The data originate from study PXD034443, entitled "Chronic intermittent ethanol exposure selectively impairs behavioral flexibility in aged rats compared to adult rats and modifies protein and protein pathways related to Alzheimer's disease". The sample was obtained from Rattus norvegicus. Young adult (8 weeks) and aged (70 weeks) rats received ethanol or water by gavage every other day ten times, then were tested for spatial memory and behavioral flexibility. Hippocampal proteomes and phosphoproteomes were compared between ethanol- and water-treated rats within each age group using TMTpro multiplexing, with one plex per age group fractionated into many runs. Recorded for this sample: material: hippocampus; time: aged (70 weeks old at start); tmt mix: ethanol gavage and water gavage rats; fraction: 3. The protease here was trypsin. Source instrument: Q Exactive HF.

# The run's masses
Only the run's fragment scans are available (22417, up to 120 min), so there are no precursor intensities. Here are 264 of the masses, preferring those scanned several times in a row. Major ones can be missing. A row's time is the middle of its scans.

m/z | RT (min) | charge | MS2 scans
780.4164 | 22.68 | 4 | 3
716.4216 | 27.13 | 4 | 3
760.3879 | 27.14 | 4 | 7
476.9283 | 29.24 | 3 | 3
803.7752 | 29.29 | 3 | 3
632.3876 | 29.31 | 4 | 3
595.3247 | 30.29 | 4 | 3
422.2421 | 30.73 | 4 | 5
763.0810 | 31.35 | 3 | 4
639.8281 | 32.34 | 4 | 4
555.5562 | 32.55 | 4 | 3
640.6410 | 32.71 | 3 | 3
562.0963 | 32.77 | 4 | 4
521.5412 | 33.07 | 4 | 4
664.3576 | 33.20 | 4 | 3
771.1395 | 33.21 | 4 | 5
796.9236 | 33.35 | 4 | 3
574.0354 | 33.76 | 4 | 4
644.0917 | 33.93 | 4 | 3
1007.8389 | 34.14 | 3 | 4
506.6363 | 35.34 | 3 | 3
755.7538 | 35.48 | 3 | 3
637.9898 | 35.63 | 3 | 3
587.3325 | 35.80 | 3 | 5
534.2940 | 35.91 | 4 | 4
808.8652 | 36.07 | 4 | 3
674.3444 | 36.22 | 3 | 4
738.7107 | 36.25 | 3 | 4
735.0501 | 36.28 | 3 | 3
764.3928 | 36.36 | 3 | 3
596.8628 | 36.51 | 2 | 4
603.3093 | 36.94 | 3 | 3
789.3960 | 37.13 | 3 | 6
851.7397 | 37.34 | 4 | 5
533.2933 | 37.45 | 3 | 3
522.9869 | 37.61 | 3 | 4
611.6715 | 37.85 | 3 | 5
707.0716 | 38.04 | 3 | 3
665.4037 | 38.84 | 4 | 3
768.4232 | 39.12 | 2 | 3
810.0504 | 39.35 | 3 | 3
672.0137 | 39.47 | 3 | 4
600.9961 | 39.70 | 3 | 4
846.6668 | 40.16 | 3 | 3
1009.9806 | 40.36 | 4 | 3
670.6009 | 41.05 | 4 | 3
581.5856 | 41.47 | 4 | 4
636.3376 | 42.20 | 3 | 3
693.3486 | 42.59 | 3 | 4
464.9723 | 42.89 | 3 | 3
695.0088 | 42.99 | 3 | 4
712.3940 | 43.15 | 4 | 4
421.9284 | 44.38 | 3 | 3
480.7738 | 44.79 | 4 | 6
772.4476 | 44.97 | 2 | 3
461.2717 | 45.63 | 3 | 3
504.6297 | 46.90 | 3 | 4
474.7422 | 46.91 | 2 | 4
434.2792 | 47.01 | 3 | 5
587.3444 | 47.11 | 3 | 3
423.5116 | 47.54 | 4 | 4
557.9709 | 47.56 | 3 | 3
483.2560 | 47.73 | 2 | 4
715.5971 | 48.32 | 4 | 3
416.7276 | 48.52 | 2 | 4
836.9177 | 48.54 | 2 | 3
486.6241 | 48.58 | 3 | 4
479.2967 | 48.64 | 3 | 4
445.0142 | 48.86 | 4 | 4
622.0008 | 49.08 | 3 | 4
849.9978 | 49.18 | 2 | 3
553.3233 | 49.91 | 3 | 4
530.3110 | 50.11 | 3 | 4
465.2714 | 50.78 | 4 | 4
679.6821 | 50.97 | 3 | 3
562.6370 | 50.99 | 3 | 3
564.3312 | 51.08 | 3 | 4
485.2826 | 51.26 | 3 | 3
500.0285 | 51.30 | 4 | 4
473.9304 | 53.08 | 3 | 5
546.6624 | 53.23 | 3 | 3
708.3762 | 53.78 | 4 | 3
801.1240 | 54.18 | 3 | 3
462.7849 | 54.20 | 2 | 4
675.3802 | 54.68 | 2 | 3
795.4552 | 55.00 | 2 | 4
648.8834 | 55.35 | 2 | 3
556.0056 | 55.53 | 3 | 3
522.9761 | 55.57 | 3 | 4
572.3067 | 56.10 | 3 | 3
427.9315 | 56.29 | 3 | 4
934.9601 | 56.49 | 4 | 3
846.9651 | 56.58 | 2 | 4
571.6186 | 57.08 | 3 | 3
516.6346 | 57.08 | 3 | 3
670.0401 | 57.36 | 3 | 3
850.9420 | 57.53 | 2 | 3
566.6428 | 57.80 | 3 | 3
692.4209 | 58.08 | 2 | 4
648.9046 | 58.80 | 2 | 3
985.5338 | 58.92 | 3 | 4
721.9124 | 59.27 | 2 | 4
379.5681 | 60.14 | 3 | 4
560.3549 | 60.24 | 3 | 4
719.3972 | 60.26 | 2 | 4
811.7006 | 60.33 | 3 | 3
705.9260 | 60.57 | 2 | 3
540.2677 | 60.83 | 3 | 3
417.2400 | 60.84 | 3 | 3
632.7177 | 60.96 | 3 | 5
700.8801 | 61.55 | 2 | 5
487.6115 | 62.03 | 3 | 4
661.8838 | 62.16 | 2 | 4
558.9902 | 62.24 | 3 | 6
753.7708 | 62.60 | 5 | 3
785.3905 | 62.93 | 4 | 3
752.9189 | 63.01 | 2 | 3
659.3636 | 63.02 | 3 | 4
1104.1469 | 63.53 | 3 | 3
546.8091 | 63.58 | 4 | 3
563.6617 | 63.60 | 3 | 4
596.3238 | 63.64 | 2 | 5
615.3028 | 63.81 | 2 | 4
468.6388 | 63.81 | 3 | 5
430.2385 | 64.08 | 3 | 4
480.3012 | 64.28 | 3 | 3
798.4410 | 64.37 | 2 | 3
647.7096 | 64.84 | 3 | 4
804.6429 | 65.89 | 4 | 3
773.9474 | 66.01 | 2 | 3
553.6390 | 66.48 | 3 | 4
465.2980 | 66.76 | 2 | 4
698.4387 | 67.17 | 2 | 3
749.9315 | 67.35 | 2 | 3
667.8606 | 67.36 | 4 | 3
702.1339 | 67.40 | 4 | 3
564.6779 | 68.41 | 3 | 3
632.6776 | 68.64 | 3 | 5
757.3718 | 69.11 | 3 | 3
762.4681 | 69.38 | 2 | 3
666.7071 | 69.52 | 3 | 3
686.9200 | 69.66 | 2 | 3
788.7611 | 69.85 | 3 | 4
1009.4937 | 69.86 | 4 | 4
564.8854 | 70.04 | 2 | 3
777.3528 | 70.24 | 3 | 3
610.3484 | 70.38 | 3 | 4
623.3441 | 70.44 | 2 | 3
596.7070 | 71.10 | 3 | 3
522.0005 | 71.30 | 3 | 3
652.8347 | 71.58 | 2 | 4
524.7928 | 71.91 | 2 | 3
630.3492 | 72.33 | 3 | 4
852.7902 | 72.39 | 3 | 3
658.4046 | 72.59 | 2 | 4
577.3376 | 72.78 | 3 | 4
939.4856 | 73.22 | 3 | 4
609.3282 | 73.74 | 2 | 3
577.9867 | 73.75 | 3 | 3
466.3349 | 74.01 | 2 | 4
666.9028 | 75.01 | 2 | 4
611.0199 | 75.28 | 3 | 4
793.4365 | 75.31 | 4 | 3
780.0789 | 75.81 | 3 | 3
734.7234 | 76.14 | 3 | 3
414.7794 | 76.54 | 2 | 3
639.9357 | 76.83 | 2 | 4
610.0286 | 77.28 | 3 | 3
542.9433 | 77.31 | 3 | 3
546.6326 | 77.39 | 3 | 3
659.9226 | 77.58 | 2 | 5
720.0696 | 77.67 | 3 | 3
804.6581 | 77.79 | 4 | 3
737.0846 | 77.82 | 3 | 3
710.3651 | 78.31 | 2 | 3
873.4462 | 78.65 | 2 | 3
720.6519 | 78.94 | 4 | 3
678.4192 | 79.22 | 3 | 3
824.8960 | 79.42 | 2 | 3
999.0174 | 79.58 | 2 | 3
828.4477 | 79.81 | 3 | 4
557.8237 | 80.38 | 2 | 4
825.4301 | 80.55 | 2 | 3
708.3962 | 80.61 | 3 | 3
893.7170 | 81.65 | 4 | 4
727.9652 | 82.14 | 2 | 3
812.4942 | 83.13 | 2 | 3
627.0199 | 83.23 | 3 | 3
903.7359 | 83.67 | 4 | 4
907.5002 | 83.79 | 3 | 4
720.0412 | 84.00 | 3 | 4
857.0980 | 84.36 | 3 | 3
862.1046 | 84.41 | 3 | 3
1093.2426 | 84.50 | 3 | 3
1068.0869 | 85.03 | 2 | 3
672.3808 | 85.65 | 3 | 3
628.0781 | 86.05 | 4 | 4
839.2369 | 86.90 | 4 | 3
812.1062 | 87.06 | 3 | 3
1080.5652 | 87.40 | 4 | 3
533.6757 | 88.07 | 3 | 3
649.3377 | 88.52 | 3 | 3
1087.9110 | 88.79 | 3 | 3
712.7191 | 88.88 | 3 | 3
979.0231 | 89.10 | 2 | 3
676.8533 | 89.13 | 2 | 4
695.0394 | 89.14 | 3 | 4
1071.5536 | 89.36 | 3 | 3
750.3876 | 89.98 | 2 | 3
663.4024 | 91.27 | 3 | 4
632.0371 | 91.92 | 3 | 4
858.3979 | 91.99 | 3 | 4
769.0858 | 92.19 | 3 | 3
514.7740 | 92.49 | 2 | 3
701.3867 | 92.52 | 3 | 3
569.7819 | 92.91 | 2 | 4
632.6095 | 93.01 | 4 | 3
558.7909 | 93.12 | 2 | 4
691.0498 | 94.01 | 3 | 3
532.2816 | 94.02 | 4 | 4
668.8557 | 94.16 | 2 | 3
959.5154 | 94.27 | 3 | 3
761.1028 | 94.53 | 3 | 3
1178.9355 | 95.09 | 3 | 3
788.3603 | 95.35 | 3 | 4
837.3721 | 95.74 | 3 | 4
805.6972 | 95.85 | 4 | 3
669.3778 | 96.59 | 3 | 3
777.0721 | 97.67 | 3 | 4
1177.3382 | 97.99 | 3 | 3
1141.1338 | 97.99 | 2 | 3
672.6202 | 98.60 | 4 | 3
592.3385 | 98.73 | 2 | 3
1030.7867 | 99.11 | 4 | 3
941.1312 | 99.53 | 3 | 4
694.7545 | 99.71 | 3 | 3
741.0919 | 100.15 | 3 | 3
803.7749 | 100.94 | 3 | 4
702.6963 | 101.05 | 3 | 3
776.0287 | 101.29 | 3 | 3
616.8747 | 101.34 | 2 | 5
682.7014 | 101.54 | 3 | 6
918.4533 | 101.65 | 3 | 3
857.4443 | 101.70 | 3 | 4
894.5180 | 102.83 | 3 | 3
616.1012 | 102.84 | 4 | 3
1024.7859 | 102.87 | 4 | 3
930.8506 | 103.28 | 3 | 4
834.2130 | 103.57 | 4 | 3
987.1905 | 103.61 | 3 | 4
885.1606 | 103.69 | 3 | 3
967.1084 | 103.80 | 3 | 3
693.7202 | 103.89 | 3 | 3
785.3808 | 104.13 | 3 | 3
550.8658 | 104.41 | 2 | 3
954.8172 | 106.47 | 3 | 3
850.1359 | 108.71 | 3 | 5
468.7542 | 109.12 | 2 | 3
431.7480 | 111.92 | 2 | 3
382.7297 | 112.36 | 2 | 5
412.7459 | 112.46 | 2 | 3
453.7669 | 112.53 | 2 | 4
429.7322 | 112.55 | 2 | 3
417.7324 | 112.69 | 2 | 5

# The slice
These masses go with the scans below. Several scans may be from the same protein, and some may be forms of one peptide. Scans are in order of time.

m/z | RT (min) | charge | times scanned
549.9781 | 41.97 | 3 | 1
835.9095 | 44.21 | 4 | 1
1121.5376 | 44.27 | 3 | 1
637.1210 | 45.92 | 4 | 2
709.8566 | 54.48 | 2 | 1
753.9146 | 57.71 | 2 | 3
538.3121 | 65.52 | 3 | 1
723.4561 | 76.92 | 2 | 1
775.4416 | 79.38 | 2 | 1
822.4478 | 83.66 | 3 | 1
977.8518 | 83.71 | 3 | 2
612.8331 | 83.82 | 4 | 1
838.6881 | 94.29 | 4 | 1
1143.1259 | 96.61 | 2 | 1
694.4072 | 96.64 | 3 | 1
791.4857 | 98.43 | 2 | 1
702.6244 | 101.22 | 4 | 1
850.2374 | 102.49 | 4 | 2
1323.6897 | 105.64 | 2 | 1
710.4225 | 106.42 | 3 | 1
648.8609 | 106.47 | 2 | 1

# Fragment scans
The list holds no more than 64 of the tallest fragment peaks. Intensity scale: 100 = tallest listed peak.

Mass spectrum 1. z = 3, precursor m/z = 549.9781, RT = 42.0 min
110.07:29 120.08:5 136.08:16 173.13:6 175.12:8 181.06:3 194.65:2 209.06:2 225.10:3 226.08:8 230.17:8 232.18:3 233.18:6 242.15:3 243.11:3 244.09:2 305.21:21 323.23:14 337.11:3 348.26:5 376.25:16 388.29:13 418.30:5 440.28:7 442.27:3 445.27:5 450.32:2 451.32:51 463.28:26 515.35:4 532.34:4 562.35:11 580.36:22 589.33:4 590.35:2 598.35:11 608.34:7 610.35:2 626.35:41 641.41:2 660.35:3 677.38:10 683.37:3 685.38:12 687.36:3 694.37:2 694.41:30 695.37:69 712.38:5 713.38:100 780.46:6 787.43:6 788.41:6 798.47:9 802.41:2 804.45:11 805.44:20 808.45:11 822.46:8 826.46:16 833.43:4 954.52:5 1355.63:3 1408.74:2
Fragment matches: y1 +K[TMTpro] at 451.32, y2 +E at 580.36, y3 +N at 694.41, y4 +Q at 822.46, b1 +[TMTpro]-A at 376.25, b2 +S at 463.28, b3 +Y at 626.35, b4 +S at 713.38, b5 +I at 826.46, b6 +Q at 954.52, y2-18 at 562.35, y3-17 at 677.38, y4-18 at 804.45, y4-17 at 805.44, b2-18 at 445.27, b3-18 at 608.34, b4-18 at 695.37, b5-18 at 808.45, a1 at 348.26, a3 at 598.35, a4 at 685.38, a5 at 798.47, internal NE-18 at 226.08, internal IQ at 242.15, internal QN at 243.11, internal NE at 244.09, imm. Y at 136.08, whole tag at 305.21
Leading candidate: [TMTpro]-ASYSIQNEK[TMTpro]
Confidence in the match: high
Runners-up: none close
Source protein: Phospholipid scramblase (Plscr4, A0ABK0M2G4)

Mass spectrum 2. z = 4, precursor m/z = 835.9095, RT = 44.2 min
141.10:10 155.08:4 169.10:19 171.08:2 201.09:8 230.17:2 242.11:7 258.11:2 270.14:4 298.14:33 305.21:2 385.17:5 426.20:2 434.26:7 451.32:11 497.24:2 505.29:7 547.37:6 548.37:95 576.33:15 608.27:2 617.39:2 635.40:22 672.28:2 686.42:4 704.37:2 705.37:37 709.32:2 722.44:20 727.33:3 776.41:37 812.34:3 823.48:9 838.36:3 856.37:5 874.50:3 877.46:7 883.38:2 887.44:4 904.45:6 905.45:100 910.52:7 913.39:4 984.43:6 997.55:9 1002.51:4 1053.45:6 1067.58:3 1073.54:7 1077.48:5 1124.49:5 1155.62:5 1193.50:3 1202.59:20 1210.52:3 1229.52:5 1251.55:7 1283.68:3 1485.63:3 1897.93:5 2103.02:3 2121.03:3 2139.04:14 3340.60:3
Fragment matches: y1 +K[TMTpro] at 451.32, y2 +P at 548.37, y3 +S at 635.40, y4 +S at 722.44, y5 +T at 823.48, y6 +S at 910.52, y7 +S at 997.55, y9 +SA at 1155.62, y11 +GA at 1283.68, y17 at 1897.93, y20 +PGS at 2139.04, b1 +[TMTpro]-E at 434.26, b2 +A at 505.29, b3 +A at 576.33, b4 +E at 705.37, b5 +A at 776.41, b6 +E at 905.45, b7 +P at 1002.51, b8 +A at 1073.54, b9 +E at 1202.59, y3-18 at 617.39, y20-18 at 2121.03, b6-18 at 887.44, a6 at 877.46, prec at 3340.60, internal PA-28 at 141.10, internal PG at 155.08, internal PA at 169.10, internal AE at 201.09, internal PGS at 242.11, internal EGA at 258.11, internal AEP at 298.14, internal PSAE at 385.17, internal PGSPS at 426.20, internal PGSPSA at 497.24, whole tag at 305.21
Leading candidate: [TMTpro]-EAAEAEPAEPGSPSAETEGASASSTSSPK[TMTpro]
Confidence in the match: high
Runners-up: none close
Source protein: Myristoylated alanine-rich C-kinase substrate (Marcks, P30009)

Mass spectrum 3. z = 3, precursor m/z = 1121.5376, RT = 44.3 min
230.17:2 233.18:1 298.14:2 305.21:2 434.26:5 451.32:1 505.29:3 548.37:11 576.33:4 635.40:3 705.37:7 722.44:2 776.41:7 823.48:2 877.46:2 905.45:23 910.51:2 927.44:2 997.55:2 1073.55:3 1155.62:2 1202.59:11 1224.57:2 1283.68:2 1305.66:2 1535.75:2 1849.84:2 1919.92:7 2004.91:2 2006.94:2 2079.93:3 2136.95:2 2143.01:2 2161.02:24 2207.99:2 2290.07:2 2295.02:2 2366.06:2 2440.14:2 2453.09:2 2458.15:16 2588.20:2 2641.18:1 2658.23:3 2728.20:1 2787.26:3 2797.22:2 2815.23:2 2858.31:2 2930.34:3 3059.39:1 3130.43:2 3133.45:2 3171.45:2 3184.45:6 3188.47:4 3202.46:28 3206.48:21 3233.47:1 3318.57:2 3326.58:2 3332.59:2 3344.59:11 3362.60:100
Against scan 2, this peptide measures about 21.98 Da heavier. The peaks in common include scan 2's y2, y3, y4, y5, y6, y7, y9 and y11. Shifted by that mass: scan 2's y17 to 1919.92, y20 to 2161.02.
Fragment matches: y1 +K[TMTpro] at 451.32, y2 +P at 548.37, y3 +S at 635.40, y4 +S at 722.44, y5 +T at 823.48, y6 +S at 910.51, y7 +S at 997.55, y9 +SA at 1155.62, y11 +GA at 1283.68, y17 at 1919.92, y18 +S at 2006.94, y20 +PG at 2161.02, y21 +E at 2290.07, y23 +PA at 2458.15, y25 +AE at 2658.23, y26 +E at 2787.26, y27 +A at 2858.31, b1 +[TMTpro]-E at 434.26, b2 +A at 505.29, b3 +A at 576.33, b4 +E at 705.37, b5 +A at 776.41, b6 +E at 905.45, b8 +PA at 1073.55, b9 +E at 1202.59, b16 at 1849.84, b18 +TE at 2079.93, b19 +G at 2136.95, b20 +A at 2207.99, b21 +S at 2295.02, b22 +A at 2366.06, b23 +S at 2453.09, b25 +ST at 2641.18, b26 +S at 2728.20, b27 +S at 2815.23, y20-18 at 2143.01, y23-18 at 2440.14, b27-18 at 2797.22, a6 at 877.46, prec at 3362.60, internal AEP at 298.14, whole tag at 305.21
Leading candidate: [TMTpro]-EAAEAEPAEPGSPSAETEGASASSTSSPK[TMTpro] plus a sodium ion in place of a proton (+21.982 Da), site not determined
Confidence in the match: fairly high
Runners-up: none close
Source protein: Myristoylated alanine-rich C-kinase substrate (Marcks, P30009)

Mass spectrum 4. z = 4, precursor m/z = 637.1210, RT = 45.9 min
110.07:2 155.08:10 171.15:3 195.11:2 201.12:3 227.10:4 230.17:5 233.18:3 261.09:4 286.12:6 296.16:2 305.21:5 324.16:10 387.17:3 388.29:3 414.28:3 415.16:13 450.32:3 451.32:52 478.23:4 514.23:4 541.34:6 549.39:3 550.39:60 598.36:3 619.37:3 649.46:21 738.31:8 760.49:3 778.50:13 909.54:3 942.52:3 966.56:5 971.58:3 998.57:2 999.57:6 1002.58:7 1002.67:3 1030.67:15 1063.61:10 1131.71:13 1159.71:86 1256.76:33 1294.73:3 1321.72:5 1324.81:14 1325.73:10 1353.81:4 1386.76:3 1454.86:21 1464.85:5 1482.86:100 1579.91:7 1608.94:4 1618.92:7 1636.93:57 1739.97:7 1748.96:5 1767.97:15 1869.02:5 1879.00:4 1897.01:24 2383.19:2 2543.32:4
Fragment matches: y1 +K[TMTpro] at 451.32, y2 +V at 550.39, y3 +V at 649.46, y4 +E at 778.50, y5 +M at 909.54, y6 +G at 966.56, y7 +P at 1063.61, y10 +PPE at 1386.76, b2 +[TMTpro]-HV at 541.34, b3 +G at 598.36, b4 +K[TMTpro] at 1030.67, b5 +E at 1159.71, b6 +P at 1256.76, b7 +P at 1353.81, b8 +E at 1482.86, b9 +P at 1579.91, b10 +G at 1636.93, b11 +M at 1767.97, b12 +E at 1897.01, y4-18 at 760.49, b8-18 at 1464.85, b10-18 at 1618.92, b12-18 at 1879.00, a1 at 414.28, a4 at 1002.67, a5 at 1131.71, a8 at 1454.86, a10 at 1608.94, a11 at 1739.97, a12 at 1869.02, internal PG at 155.08, internal PP at 195.11, internal EP at 227.10, internal ME at 261.09, internal PGM at 286.12, internal EPP at 324.16, internal EPGM at 415.16, internal PPEPG at 478.23, internal PGMEV at 514.23, internal GK[TMTpro]E at 619.37, imm. H at 110.07, whole tag at 305.21
Leading candidate: [TMTpro]-HVGK[TMTpro]EPPEPGMEVVK[TMTpro]
Confidence in the match: high
Runners-up: none close
Source protein: Phosphoribosylformylglycinamidine synthase (Pfas, D4AB17)

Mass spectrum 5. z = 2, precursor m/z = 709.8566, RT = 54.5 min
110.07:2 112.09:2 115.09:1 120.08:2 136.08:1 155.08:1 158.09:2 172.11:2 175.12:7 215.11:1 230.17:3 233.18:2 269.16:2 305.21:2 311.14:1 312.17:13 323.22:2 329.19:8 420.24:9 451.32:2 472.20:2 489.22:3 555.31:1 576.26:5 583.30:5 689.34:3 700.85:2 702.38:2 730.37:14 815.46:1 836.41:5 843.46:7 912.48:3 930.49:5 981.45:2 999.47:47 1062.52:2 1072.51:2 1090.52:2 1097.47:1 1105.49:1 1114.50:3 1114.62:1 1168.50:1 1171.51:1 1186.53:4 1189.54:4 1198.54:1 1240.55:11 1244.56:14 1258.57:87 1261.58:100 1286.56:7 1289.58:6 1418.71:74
Fragment matches: y1 +R at 175.12, y3 +PG at 329.19, y4 +C[Carbamidomethyl] at 489.22, y5 +S at 576.26, y6 +I at 689.34, y7 +F at 836.41, y8 +Y at 999.47, b1 +[TMTpro]-D at 420.24, b2 +Y at 583.30, b3 +F at 730.37, b4 +I at 843.46, b5 +S at 930.49, b6 +C[Carbamidomethyl] at 1090.52, y1-17 at 158.09, y2-17 at 215.11, y3-17 at 312.17, y4-17 at 472.20, y8-18 at 981.45, b5-18 at 912.48, b6-18 at 1072.51, a2 at 555.31, a3 at 702.38, a4 at 815.46, a6 at 1062.52, prec-18^2 at 700.85, prec at 1418.71, imm. R-17 at 112.09, imm. F at 120.08, imm. Y at 136.08, whole tag at 305.21
Leading candidate: [TMTpro]-DYFISC[Carbamidomethyl]PGR
Confidence in the match: high
Runners-up: none close
Source protein: Hemopexin (Hpx, P20059)

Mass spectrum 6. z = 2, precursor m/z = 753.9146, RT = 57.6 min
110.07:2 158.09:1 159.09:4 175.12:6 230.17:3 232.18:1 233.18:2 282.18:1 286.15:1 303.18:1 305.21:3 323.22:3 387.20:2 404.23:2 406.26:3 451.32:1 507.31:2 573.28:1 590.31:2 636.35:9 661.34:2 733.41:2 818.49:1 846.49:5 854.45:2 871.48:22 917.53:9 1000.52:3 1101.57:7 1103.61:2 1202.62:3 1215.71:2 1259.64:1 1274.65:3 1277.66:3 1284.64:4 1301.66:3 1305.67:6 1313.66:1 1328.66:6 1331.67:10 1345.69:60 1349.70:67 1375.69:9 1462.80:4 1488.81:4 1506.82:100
Fragment matches: y1 +R at 175.12, y3 +GA at 303.18, y4 +T at 404.23, y5 +W at 590.31, y6 +A at 661.34, y8 +PL at 871.48, y9 +E at 1000.52, y10 +T at 1101.57, b1 +[TMTpro]-T at 406.26, b2 +T at 507.31, b3 +E at 636.35, b4 +P at 733.41, b5 +L at 846.49, b6 +A at 917.53, b7 +W at 1103.61, y1-17 at 158.09, y3-17 at 286.15, y4-17 at 387.20, y5-17 at 573.28, y8-17 at 854.45, a5 at 818.49, prec at 1506.82, internal PLA at 282.18, imm. W at 159.09, whole tag at 305.21
Leading candidate: [TMTpro]-TTEPLAWTGAR
Confidence in the match: high
Runners-up: none close
Source protein: Serine/threonine-protein phosphatase PGAM5, mitochondrial (Pgam5, Q562B5)

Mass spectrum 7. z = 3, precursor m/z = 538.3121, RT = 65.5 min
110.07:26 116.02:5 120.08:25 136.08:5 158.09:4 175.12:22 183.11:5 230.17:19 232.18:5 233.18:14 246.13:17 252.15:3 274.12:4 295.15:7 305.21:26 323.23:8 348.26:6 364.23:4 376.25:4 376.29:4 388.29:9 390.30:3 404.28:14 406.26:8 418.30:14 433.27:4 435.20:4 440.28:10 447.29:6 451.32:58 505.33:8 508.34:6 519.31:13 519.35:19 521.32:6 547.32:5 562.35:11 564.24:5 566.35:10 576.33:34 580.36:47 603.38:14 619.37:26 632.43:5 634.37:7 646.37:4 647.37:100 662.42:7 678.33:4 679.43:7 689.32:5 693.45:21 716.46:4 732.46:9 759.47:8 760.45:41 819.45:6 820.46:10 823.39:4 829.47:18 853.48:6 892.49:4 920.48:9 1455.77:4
Fragment matches: y1 +K[TMTpro] at 451.32, y2 +E at 580.36, y3 +L at 693.45, y4 +C[Carbamidomethyl] at 853.48, b1 +[TMTpro]-V at 404.28, b2 +D at 519.31, b3 +G at 576.33, b4 +A at 647.37, b5 +L at 760.45, b6 +C[Carbamidomethyl] at 920.48, y2-18 at 562.35, a1 at 376.29, a4 at 619.37, a5 at 732.46, a6 at 892.49, internal LC[Carbamidomethyl]-28 at 246.13, internal LC[Carbamidomethyl] at 274.12, whole tag at 305.21
Leading candidate: [TMTpro]-VDGALC[Carbamidomethyl]LEK[TMTpro]
Confidence in the match: high
Runners-up: none close
Source protein: Hemopexin (Hpx, P20059)

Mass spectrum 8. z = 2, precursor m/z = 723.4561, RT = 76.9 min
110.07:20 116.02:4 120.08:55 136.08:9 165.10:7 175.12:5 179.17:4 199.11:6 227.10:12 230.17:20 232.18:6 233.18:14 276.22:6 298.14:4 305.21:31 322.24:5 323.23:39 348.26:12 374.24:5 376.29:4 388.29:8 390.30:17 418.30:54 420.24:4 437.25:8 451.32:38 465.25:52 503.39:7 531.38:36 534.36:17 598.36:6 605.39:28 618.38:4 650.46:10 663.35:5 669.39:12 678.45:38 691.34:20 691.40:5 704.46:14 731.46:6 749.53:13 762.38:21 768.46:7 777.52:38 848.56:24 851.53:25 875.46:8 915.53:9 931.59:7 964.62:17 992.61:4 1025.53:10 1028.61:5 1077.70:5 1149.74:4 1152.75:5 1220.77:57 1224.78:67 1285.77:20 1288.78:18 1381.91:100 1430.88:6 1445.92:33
Fragment matches: y1 +K[TMTpro] at 451.32, y2 +M[Oxidation] at 598.36, y3 +A at 669.39, y4 +V at 768.46, y5 +F at 915.53, y6 +I at 1028.61, b1 +[TMTpro]-L at 418.30, b2 +I at 531.38, b3 +F at 678.45, b4 +V at 777.52, b5 +A at 848.56, y2-64 at 534.36, y3-64 at 605.39, y4-64 at 704.46, y5-64 at 851.53, y6-64 at 964.62, b6-64 at 931.59, a1 at 390.30, a2 at 503.39, a3 at 650.46, a4 at 749.53, imm. F at 120.08, whole tag at 305.21
Leading candidate: [TMTpro]-LIFVAM[Oxidation]K[TMTpro]
Confidence in the match: high
Runners-up: none close
Source protein: Trimeric intracellular cation channel type A (Tmem38a, A6ZIQ8)

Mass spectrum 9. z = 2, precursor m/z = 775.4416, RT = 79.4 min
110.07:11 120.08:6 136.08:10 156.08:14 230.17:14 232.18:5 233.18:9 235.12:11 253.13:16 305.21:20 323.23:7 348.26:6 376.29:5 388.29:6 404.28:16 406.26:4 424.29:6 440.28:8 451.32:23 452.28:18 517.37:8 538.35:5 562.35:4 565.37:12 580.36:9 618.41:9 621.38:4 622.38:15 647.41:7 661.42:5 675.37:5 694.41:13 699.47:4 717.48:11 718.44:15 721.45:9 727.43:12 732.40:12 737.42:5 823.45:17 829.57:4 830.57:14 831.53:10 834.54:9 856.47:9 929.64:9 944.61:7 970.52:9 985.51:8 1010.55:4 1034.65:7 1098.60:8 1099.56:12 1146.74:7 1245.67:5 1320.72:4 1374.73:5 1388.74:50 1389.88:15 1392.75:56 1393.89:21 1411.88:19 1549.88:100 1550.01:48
Fragment matches: y1 +K[TMTpro] at 451.32, y2 +E at 580.36, y3 +F at 727.43, y4 +E at 856.47, y5 +E at 985.51, y6 +L at 1098.60, b1 +[TMTpro]-F at 452.28, b2 +L at 565.37, b3 +E at 694.41, b4 +E at 823.45, b5 +F at 970.52, b6 +E at 1099.56, y2-18 at 562.35, a1 at 424.29, prec at 1549.88, imm. F at 120.08, whole tag at 305.21
Leading candidate: [TMTpro]-FLEEFEK[TMTpro]
Confidence in the match: high
Runners-up: none close
Source protein: Rap guanine nucleotide exchange factor 6 (Rapgef6, A0A8I6ADK8)

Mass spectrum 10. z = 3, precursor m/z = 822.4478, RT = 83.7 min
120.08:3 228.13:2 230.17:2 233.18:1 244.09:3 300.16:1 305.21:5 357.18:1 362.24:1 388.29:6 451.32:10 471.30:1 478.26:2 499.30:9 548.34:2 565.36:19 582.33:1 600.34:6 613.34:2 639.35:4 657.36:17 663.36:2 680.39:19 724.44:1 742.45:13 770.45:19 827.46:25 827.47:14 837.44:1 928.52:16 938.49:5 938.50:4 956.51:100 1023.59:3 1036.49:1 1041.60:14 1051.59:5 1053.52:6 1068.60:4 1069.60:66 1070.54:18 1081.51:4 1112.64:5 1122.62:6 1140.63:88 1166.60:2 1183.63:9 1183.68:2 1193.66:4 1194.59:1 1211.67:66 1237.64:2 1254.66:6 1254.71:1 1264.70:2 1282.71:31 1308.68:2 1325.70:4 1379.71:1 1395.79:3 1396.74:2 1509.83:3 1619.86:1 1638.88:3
Fragment matches: y1 +K[TMTpro] at 451.32, y2 +N at 565.36, y3 +D at 680.39, y4 +F at 827.46, y6 +NE at 1070.54, y7 +L at 1183.63, y8 +A at 1254.66, y9 +A at 1325.70, y10 +A at 1396.74, b1 +[TMTpro]-G at 362.24, b2 +H at 499.30, b3 +T at 600.34, b4 +G at 657.36, b5 +I at 770.45, b6 +G at 827.47, b7 +E at 956.51, b8 +L at 1069.60, b9 +A at 1140.63, b10 +A at 1211.67, b11 +A at 1282.71, b12 +L at 1395.79, b13 +N at 1509.83, b14 +E at 1638.88, y2-17 at 548.34, y5-18 at 938.49, y6-17 at 1053.52, y7-17 at 1166.60, y8-17 at 1237.64, y9-17 at 1308.68, y10-17 at 1379.71, b3-18 at 582.33, b4-18 at 639.35, b7-18 at 938.50, b8-18 at 1051.59, b9-18 at 1122.62, b10-18 at 1193.66, b11-18 at 1264.70, a2 at 471.30, a5 at 742.45, a7 at 928.52, a8 at 1041.60, a9 at 1112.64, a10 at 1183.68, a11 at 1254.71, internal LN at 228.13, internal NE at 244.09, internal IGE at 300.16, internal LNE at 357.18, imm. F at 120.08, whole tag at 305.21
Leading candidate: [TMTpro]-GHTGIGELAAALNEFDNK[TMTpro]
Confidence in the match: high
Runners-up: none close
Source protein: Catenin alpha-2 (Ctnna2, A0ABK0LFY4)

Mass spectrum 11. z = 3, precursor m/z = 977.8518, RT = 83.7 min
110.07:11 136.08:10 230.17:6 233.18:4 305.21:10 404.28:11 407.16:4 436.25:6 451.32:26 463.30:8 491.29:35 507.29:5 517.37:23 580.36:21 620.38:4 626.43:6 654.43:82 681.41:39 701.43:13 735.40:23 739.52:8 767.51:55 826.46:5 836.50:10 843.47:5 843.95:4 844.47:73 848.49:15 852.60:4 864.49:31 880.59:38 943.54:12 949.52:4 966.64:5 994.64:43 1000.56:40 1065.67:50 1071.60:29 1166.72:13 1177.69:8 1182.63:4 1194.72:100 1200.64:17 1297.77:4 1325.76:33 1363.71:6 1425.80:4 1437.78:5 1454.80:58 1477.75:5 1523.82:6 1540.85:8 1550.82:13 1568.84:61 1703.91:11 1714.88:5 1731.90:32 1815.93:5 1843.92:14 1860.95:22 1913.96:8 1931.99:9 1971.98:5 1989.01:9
Fragment matches: y1 +K[TMTpro] at 451.32, y2 +E at 580.36, y3 +T at 681.41, y4 +Y at 844.47, y5 +V at 943.54, y6 +G at 1000.56, y7 +A at 1071.60, y8 +E at 1200.64, y9 +Y at 1363.71, y10 +N at 1477.75, b1 +[TMTpro]-V at 404.28, b2 +I at 517.37, b3 +H at 654.43, b4 +I at 767.51, b5 +I at 880.59, b6 +N at 994.64, b7 +A at 1065.67, b8 +E at 1194.72, b9 +M at 1325.76, b10 +E at 1454.80, b11 +N at 1568.84, b12 +Y at 1731.90, b13 +E at 1860.95, b14 +A at 1931.99, b15 +G at 1989.01, y4-18 at 826.46, y8-18 at 1182.63, b8-17 at 1177.69, b10-17 at 1437.78, b11-18 at 1550.82, b12-17 at 1714.88, b13-17 at 1843.92, b14-18 at 1913.96, b15-17 at 1971.98, a3 at 626.43, a4 at 739.52, a5 at 852.60, a6 at 966.64, a8 at 1166.72, a9 at 1297.77, a11 at 1540.85, a12 at 1703.91, internal ENY at 407.16, imm. H at 110.07, imm. Y at 136.08, whole tag at 305.21
Leading candidate: [TMTpro]-VIHIINAEMENYEAGVYTEK[TMTpro]
Confidence in the match: high
Runners-up: none close
Source protein: Catenin alpha-2 (Ctnna2, A0ABK0LFY4)

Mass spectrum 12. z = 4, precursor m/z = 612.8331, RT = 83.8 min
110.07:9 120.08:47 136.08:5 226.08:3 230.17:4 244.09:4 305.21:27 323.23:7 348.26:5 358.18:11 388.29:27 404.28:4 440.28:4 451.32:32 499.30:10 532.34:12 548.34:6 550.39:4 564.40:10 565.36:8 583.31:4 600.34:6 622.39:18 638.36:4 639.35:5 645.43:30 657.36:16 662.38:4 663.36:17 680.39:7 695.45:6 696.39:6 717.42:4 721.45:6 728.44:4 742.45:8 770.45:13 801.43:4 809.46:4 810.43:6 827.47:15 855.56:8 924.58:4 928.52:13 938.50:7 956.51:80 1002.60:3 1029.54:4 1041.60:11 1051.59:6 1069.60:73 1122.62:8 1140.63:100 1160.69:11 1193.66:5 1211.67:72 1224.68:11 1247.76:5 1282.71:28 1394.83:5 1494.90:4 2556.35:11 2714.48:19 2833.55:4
Fragment matches: no ion series assigned
Leading candidate: none found

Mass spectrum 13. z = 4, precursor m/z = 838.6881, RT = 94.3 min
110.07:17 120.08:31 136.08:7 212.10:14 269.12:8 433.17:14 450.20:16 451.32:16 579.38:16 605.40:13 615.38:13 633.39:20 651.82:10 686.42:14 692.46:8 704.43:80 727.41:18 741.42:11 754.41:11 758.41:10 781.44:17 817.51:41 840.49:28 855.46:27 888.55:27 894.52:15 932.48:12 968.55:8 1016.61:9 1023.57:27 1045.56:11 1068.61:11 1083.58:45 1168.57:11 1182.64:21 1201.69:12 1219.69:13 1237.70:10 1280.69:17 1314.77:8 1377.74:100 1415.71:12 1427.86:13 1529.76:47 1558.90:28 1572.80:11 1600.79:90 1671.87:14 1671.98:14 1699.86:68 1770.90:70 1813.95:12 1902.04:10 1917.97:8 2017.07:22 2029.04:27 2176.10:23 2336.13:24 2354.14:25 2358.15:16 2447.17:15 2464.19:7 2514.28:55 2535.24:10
Fragment matches: y6 at 727.41, y7 +L at 840.49, y9 +LD at 1068.61, y11 +PD at 1280.69, y12 +P at 1377.74, y16 at 1813.95, y18 +SQ at 2029.04, y19 +F at 2176.10, y20 +C[Carbamidomethyl] at 2336.13, y20^2 at 1168.57, y21 +Q at 2464.19, y22 +A at 2535.24, b4 at 633.39, b5 +A at 704.43, b6 +L at 817.51, b7 +A at 888.55, b8 +Q at 1016.61, y21-17 at 2447.17, b4-18 at 615.38, b5-18 at 686.42, a4 at 605.40, imm. H at 110.07, imm. F at 120.08
Leading candidate: [TMTpro]-LGGTALAQC[Carbamidomethyl]FSQLGEHPPDLDLPENLVR
Confidence in the match: fairly high
Runners-up: none close
Source protein: Phosphoribosylformylglycinamidine synthase (Pfas, D4AB17)
Looks chimeric with: [TMTpro]-AYLELEITLSQEQIQK[TMTpro] (3+, m/z 838.82): y1 at 451.32, y2 at 579.38, y3 at 692.46, b4 at 781.44, b5 at 894.52, b6 at 1023.57, b8 at 1237.70

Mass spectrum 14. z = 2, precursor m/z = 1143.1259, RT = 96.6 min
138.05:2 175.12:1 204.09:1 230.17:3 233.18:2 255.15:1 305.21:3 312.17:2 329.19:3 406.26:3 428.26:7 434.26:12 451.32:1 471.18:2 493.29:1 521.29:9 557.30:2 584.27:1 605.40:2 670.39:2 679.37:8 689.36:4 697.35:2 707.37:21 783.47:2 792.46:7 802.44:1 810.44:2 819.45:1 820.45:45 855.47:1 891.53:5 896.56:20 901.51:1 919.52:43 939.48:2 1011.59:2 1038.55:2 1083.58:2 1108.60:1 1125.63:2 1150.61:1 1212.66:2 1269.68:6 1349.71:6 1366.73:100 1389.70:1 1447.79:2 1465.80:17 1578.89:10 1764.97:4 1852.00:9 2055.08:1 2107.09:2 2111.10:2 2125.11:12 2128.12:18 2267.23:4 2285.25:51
Fragment matches: y1 +R at 175.12, y3 +GP at 329.19, y4 +V at 428.26, y5 +E at 557.30, y6 +L at 670.39, y7 +L at 783.47, y8 +L at 896.56, y9 +D at 1011.59, y10 +N at 1125.63, y11 +S at 1212.66, y12 +G at 1269.68, y13 +P at 1366.73, y14 +V at 1465.80, y15 +L at 1578.89, y16 +W at 1764.97, y17 +S at 1852.00, b1 +[TMTpro]-E at 434.26, b2 +S at 521.29, b3 +W at 707.37, b4 +L at 820.45, b5 +V at 919.52, b10 at 1389.70, y2-17 at 255.15, y3-17 at 312.17, y10-17 at 1108.60, y13-17 at 1349.71, y14-18 at 1447.79, b3-18 at 689.36, b4-18 at 802.44, b5-18 at 901.51, a1 at 406.26, a2 at 493.29, a3 at 679.37, a4 at 792.46, a5 at 891.53, prec at 2285.25, internal PGSND at 471.18, internal PGSNDL at 584.27, whole tag at 305.21
Leading candidate: [TMTpro]-ESWLVPGSNDLLLEVGPR
Confidence in the match: high
Runners-up: none close
Source protein: Phosphoribosylformylglycinamidine synthase (Pfas, D4AB17)

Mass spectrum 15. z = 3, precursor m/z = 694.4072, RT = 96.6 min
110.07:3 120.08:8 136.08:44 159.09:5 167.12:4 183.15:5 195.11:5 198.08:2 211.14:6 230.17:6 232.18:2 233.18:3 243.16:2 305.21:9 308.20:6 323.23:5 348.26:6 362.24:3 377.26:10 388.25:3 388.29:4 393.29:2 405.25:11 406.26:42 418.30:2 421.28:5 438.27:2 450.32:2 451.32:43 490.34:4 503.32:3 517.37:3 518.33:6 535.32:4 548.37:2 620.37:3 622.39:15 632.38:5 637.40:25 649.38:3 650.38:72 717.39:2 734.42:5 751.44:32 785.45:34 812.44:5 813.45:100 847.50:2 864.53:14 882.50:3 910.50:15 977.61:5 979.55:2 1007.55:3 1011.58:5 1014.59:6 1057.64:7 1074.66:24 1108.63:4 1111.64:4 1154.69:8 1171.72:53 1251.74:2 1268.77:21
Fragment matches: y1 +K[TMTpro] at 451.32, y2 +W at 637.40, y3 +N at 751.44, y4 +L at 864.53, y5 +L at 977.61, y6 +P at 1074.66, y7 +P at 1171.72, y8 +P at 1268.77, b1 +[TMTpro]-T at 406.26, b2 +P at 503.32, b3 +F at 650.38, b4 +Y at 813.45, b5 +P at 910.50, b6 +P at 1007.55, y2-17 at 620.37, y3-17 at 734.42, y4-17 at 847.50, y6-17 at 1057.64, y7-17 at 1154.69, y8-17 at 1251.74, b3-18 at 632.38, a3 at 622.39, a4 at 785.45, a5 at 882.50, a6 at 979.55, internal PP-28 at 167.12, internal PL-28 at 183.15, internal PP at 195.11, internal PL at 211.14, internal PPL at 308.20, internal PPPL at 405.25, internal PPLL at 421.28, internal PLLN at 438.27, internal PPPLL at 518.33, internal PPLLN at 535.32, imm. F at 120.08, imm. Y at 136.08, imm. W at 159.09, whole tag at 305.21
Leading candidate: [TMTpro]-TPFYPPPLLNWK[TMTpro]
Confidence in the match: high
Runners-up: none close
Source protein: Na(+)/citrate cotransporter (Slc13a5, Q8CJ44)

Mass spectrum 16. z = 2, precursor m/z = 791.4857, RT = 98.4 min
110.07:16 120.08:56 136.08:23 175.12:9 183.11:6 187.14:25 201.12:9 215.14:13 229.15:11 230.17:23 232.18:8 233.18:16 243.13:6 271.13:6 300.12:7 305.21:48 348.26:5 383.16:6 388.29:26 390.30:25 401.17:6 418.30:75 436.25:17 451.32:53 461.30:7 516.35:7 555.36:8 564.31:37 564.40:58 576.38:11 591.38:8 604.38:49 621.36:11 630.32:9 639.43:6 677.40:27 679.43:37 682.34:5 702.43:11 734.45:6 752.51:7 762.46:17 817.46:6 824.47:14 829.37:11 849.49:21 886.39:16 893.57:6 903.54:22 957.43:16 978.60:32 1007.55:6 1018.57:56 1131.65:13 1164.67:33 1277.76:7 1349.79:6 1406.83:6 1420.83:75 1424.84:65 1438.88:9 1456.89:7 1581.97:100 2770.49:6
Fragment matches: y1 +K[TMTpro] at 451.32, y2 +L at 564.40, y3 +D at 679.43, y5 +WL at 978.60, y6 +W at 1164.67, b1 +[TMTpro]-L at 418.30, b2 +W at 604.38, b4 +WL at 903.54, b5 +D at 1018.57, b6 +L at 1131.65, a1 at 390.30, a2 at 576.38, a3 at 762.46, prec at 1581.97, whole tag at 305.21
Leading candidate: [TMTpro]-LWWLDLK[TMTpro]
Confidence in the match: high
Runners-up: none close
Source protein: Hemopexin (Hpx, P20059)

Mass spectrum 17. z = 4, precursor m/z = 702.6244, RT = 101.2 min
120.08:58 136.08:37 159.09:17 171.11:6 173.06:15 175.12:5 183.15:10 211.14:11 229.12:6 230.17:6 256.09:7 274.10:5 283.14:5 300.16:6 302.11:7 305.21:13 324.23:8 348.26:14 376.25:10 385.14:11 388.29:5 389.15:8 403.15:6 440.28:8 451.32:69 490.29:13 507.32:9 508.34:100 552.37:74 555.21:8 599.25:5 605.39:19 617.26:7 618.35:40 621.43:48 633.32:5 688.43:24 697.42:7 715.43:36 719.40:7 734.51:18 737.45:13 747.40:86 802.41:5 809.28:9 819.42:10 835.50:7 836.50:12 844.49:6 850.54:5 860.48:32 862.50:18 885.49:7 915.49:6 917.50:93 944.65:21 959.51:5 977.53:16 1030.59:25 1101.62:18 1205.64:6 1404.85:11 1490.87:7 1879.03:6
Fragment matches: y1 +K[TMTpro] at 451.32, y2 +T at 552.37, y3 +Y at 715.43, y4 +F at 862.50, y5 +D at 977.53, y7 +DL at 1205.64, b1 +[TMTpro]-A at 376.25, b2 +N at 490.29, b3 +Q at 618.35, b4 +E at 747.40, b5 +L at 860.48, b6 +G at 917.50, b7 +L at 1030.59, b8 +A at 1101.62, y3-18 at 697.42, y4-18 at 844.49, y5-18 at 959.51, a1 at 348.26, a4 at 719.40, internal LG at 171.11, internal LD at 229.12, internal ELG at 300.16, internal WD at 302.11, internal DSW at 389.15, imm. F at 120.08, imm. Y at 136.08, imm. W at 159.09, whole tag at 305.21
Leading candidate: [TMTpro]-ANQELGLALDSWDLDFYTK[TMTpro]
Confidence in the match: high
Runners-up: none close
Source protein: Phosphoribosylformylglycinamidine synthase (Pfas, D4AB17)

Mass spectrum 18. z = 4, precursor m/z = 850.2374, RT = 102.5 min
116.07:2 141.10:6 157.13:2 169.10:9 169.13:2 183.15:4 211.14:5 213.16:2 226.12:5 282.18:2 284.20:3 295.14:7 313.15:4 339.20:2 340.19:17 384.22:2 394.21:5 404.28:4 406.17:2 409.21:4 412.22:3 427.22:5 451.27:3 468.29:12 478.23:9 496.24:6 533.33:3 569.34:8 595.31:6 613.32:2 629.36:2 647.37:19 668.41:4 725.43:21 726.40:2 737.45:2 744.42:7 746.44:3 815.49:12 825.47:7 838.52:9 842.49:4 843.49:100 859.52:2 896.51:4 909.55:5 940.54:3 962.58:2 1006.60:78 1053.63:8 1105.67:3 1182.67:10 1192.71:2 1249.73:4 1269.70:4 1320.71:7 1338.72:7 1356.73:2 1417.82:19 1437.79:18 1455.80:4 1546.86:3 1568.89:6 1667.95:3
Fragment matches: y4 at 468.29, y5 +T at 569.34, y6 +V at 668.41, y7 +G at 725.43, y8 +L at 838.52, y9 +A at 909.55, y10 +P at 1006.60, y11 +V at 1105.67, y12 +S at 1192.71, y13 +G at 1249.73, y15 +PA at 1417.82, y16 +E at 1546.86, b1 +[TMTpro]-V at 404.28, b2 +E at 533.33, b4 +GG at 647.37, b5 +P at 744.42, b6 +V at 843.49, b7 +P at 940.54, b8 +L at 1053.63, b9 +E at 1182.67, b10 +S at 1269.70, b11 +S at 1356.73, b12 +V at 1455.80, b13 +L at 1568.89, b14 +V at 1667.95, y4-17 at 451.27, b4-18 at 629.36, b6-18 at 825.47, b11-18 at 1338.72, b12-18 at 1437.79, a6 at 815.49, internal PA-28 at 141.10, internal PA at 169.10, internal PL-28 at 183.15, internal PL at 211.14, internal VL at 213.16, internal PAG at 226.12, internal PAL at 282.18, internal LVA at 284.20, internal PAGS at 313.15, internal PALG at 339.20, internal PLE at 340.19, internal PAGSV at 412.22, internal PLES at 427.22, internal PLESSV at 613.32
Leading candidate: [TMTpro]-VEGGPVPLESSVLVAIEPAGSVPALGVTPPVR
Confidence in the match: high
Runners-up: none close
Source protein: Heparan sulfate proteoglycan 2 (Hspg2, F1LTJ5)

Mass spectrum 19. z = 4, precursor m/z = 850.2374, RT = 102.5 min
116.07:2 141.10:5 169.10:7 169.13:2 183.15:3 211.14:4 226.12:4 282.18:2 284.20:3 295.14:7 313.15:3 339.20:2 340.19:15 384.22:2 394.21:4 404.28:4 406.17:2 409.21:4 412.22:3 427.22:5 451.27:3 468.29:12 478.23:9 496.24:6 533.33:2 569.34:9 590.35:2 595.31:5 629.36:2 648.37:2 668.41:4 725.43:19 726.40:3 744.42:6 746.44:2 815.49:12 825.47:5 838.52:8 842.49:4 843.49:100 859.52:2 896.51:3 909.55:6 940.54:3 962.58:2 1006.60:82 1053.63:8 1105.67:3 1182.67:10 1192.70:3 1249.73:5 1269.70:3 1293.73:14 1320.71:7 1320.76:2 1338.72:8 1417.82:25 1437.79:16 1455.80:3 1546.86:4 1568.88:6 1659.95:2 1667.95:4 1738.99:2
The same precursor as scan 18 and at about the same time. Recurring here: scan 18's y8, y9, y10, y11, y12, y13, y15 and y16.
Fragment matches: y4 at 468.29, y5 +T at 569.34, y6 +V at 668.41, y7 +G at 725.43, y8 +L at 838.52, y9 +A at 909.55, y10 +P at 1006.60, y11 +V at 1105.67, y12 +S at 1192.70, y13 +G at 1249.73, y14 +A at 1320.76, y15 +P at 1417.82, y16 +E at 1546.86, y17 +I at 1659.95, b1 +[TMTpro]-V at 404.28, b2 +E at 533.33, b3 +G at 590.35, b5 +GP at 744.42, b6 +V at 843.49, b7 +P at 940.54, b8 +L at 1053.63, b9 +E at 1182.67, b10 +S at 1269.70, b12 +SV at 1455.80, b13 +L at 1568.88, b14 +V at 1667.95, b15 +A at 1738.99, y4-17 at 451.27, b4-18 at 629.36, b6-18 at 825.47, b11-18 at 1338.72, b12-18 at 1437.79, a6 at 815.49, internal PA-28 at 141.10, internal PA at 169.10, internal PL-28 at 183.15, internal PL at 211.14, internal PAG at 226.12, internal PAL at 282.18, internal LVA at 284.20, internal PAGS at 313.15, internal PALG at 339.20, internal PLE at 340.19, internal PAGSV at 412.22, internal PLES at 427.22
Leading candidate: [TMTpro]-VEGGPVPLESSVLVAIEPAGSVPALGVTPPVR
Confidence in the match: high
Runners-up: none close
Source protein: Heparan sulfate proteoglycan 2 (Hspg2, F1LTJ5)

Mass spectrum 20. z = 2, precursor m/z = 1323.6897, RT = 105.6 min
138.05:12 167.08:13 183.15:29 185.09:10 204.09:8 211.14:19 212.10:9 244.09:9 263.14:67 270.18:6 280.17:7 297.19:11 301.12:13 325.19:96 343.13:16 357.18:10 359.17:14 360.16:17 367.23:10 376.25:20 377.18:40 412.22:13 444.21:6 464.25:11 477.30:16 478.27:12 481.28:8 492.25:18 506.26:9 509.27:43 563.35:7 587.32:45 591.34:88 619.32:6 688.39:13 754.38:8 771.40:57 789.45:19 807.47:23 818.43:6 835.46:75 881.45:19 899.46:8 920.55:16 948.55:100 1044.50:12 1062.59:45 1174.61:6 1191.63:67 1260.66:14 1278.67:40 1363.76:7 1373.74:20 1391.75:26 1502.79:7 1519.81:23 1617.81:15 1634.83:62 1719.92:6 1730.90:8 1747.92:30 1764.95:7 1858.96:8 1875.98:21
Fragment matches: y2 +PF at 263.14, y3 +N at 377.18, y5 +PI at 587.32, y7 +PS at 771.40, y8 +Q at 899.46, b1 +[TMTpro]-A at 376.25, b2 +T at 477.30, b3 +N at 591.34, b4 +P at 688.39, b5 +F at 835.46, b6 +L at 948.55, b7 +N at 1062.59, b8 +E at 1191.63, b9 +S at 1278.67, b10 +L at 1391.75, b11 +Q at 1519.81, b12 +D at 1634.83, b13 +I at 1747.92, b14 +Q at 1875.98, y3-18 at 359.17, y3-17 at 360.16, y7-17 at 754.38, y8-18 at 881.45, b5-17 at 818.43, b8-17 at 1174.61, b9-18 at 1260.66, b10-18 at 1373.74, b11-17 at 1502.79, b12-17 at 1617.81, b13-17 at 1730.90, b14-17 at 1858.96, a3 at 563.35, a5 at 807.47, a6 at 920.55, a10 at 1363.76, a13 at 1719.92, internal PS-18 at 167.08, internal PI-28 at 183.15, internal PS at 185.09, internal PI at 211.14, internal NP at 212.10, internal NE at 244.09, internal PIN at 325.19, internal LNE at 357.18, internal SPIN at 412.22, internal LNES at 444.21, internal PSPIN at 509.27
Leading candidate: [TMTpro]-ATNPFLNESLQDIQPSPINPF
Confidence in the match: high
Runners-up: none close
Source protein: Stonin-2 (Ston2, D4AB66)

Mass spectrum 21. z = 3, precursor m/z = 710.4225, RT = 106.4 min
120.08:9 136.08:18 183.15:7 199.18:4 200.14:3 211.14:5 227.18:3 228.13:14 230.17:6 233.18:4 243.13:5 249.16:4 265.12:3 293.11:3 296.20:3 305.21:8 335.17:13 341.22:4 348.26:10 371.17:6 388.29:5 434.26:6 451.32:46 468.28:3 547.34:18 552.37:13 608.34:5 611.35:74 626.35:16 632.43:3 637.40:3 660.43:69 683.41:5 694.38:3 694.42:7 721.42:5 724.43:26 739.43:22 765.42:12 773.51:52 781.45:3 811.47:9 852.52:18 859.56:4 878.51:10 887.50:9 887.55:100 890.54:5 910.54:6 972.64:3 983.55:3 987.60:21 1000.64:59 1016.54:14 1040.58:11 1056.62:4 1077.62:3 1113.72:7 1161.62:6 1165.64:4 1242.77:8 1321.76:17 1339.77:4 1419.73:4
Fragment matches: y1 +K[TMTpro] at 451.32, y2 +C[Carbamidomethyl] at 611.35, y3 +L at 724.43, y4 +Y at 887.50, y5 +E at 1016.54, b1 +[TMTpro]-E at 434.26, b2 +L at 547.34, b3 +L at 660.43, b4 +L at 773.51, b5 +N at 887.55, b6 +L at 1000.64, b7 +I at 1113.72, b8 +E at 1242.77, a3 at 632.43, a5 at 859.56, a6 at 972.64, internal LL-28 at 199.18, internal LN-28 at 200.14, internal LL at 227.18, internal LN at 228.13, internal IE at 243.13, internal EY-28 at 265.12, internal EY at 293.11, internal LLN at 341.22, imm. Y at 136.08, whole tag at 305.21
Leading candidate: [TMTpro]-ELLLNLIEYLC[Carbamidomethyl]K[TMTpro]
Confidence in the match: high
Runners-up: none close
Source protein: Carboxypeptidase D (Cpd, Q9JHW1)

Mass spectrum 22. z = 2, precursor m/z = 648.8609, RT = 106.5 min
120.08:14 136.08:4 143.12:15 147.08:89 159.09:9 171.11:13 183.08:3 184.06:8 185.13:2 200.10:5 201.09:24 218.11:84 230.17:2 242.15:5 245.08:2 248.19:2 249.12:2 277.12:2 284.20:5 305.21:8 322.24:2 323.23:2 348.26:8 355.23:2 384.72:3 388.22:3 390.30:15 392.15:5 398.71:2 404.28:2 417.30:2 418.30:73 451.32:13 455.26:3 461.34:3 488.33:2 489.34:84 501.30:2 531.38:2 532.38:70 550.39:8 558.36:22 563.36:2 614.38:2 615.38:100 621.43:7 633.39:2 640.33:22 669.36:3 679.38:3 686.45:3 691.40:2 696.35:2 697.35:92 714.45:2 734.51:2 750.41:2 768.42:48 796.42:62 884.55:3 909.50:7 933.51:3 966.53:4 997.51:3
Fragment matches: y1 +Q at 147.08, y2 +A at 218.11, y4 +GI at 388.22, y5 +I at 501.30, b1 +[TMTpro]-L at 418.30, b2 +A at 489.34, b3 +C[Trioxidation] at 640.33, b4 +G at 697.35, b5 +V at 796.42, b6 +I at 909.50, b7 +G at 966.53, y2-18 at 200.10, y2-17 at 201.09, a1 at 390.30, a2 at 461.34, a4 at 669.36, a5 at 768.42, internal IG-28 at 143.12, internal IG at 171.11, internal IA at 185.13, internal GIA at 242.15, internal IGI at 284.20, internal IGIA at 355.23, whole tag at 305.21
Leading candidate: [TMTpro]-LAC[Trioxidation]GVIGIAQ
Confidence in the match: fairly high
Runners-up: none close
Source protein: Superoxide dismutase [Cu-Zn] (Sod1, P07632)

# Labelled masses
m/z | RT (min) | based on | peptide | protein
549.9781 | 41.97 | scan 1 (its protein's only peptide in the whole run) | [TMTpro]-ASYSIQNEK[TMTpro] | Plscr4 (rests on one peptide)
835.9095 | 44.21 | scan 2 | [TMTpro]-EAAEAEPAEPGSPSAETEGASASSTSSPK[TMTpro] | Marcks
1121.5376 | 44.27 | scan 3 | [TMTpro]-EAAEAEPAEPGSPSAETEGASASSTSSPK[TMTpro], carrying a sodium ion in place of a proton (+21.982 Da) at an undetermined site | Marcks
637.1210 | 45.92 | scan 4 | [TMTpro]-HVGK[TMTpro]EPPEPGMEVVK[TMTpro] | Pfas
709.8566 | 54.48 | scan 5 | [TMTpro]-DYFISC[Carbamidomethyl]PGR | Hpx
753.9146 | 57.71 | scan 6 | [TMTpro]-TTEPLAWTGAR | Pgam5
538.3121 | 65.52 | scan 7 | [TMTpro]-VDGALC[Carbamidomethyl]LEK[TMTpro] | Hpx
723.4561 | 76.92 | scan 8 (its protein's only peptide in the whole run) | [TMTpro]-LIFVAM[Oxidation]K[TMTpro] | Tmem38a (rests on one peptide)
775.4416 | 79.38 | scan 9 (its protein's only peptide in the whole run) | [TMTpro]-FLEEFEK[TMTpro] | Rapgef6 (rests on one peptide)
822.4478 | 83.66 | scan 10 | [TMTpro]-GHTGIGELAAALNEFDNK[TMTpro] | Ctnna2
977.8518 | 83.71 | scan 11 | [TMTpro]-VIHIINAEMENYEAGVYTEK[TMTpro] | Ctnna2
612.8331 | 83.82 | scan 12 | unassigned | -
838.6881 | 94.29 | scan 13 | [TMTpro]-LGGTALAQC[Carbamidomethyl]FSQLGEHPPDLDLPENLVR | Pfas
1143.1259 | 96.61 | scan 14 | [TMTpro]-ESWLVPGSNDLLLEVGPR | Pfas
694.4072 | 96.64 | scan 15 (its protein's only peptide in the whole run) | [TMTpro]-TPFYPPPLLNWK[TMTpro] | Slc13a5 (rests on one peptide)
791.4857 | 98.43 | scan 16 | [TMTpro]-LWWLDLK[TMTpro] | Hpx
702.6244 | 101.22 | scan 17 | [TMTpro]-ANQELGLALDSWDLDFYTK[TMTpro] | Pfas
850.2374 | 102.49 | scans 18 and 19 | [TMTpro]-VEGGPVPLESSVLVAIEPAGSVPALGVTPPVR | Hspg2
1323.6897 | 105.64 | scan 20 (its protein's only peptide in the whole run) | [TMTpro]-ATNPFLNESLQDIQPSPINPF | Ston2 (rests on one peptide)
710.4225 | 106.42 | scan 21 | [TMTpro]-ELLLNLIEYLC[Carbamidomethyl]K[TMTpro] | Cpd
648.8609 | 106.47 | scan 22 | [TMTpro]-LAC[Trioxidation]GVIGIAQ | Sod1

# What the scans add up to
- Scans 4, 13, 14 and 17: 4 peptides of Phosphoribosylformylglycinamidine synthase (Pfas, D4AB17). These scans cover residues 76-93, 187-205, 437-451 and 862-889 of its 1337 residues.
- Scans 5, 7 and 16: 3 peptides of Hemopexin (Hpx, P20059). These scans cover residues 225-233, 378-384 and 401-409 of its 460 residues.
- Scans 10 and 11: 2 peptides of Catenin alpha-2 (Ctnna2, A0ABK0LFY4). These scans cover residues 282-299 and 563-582 of its 966 residues.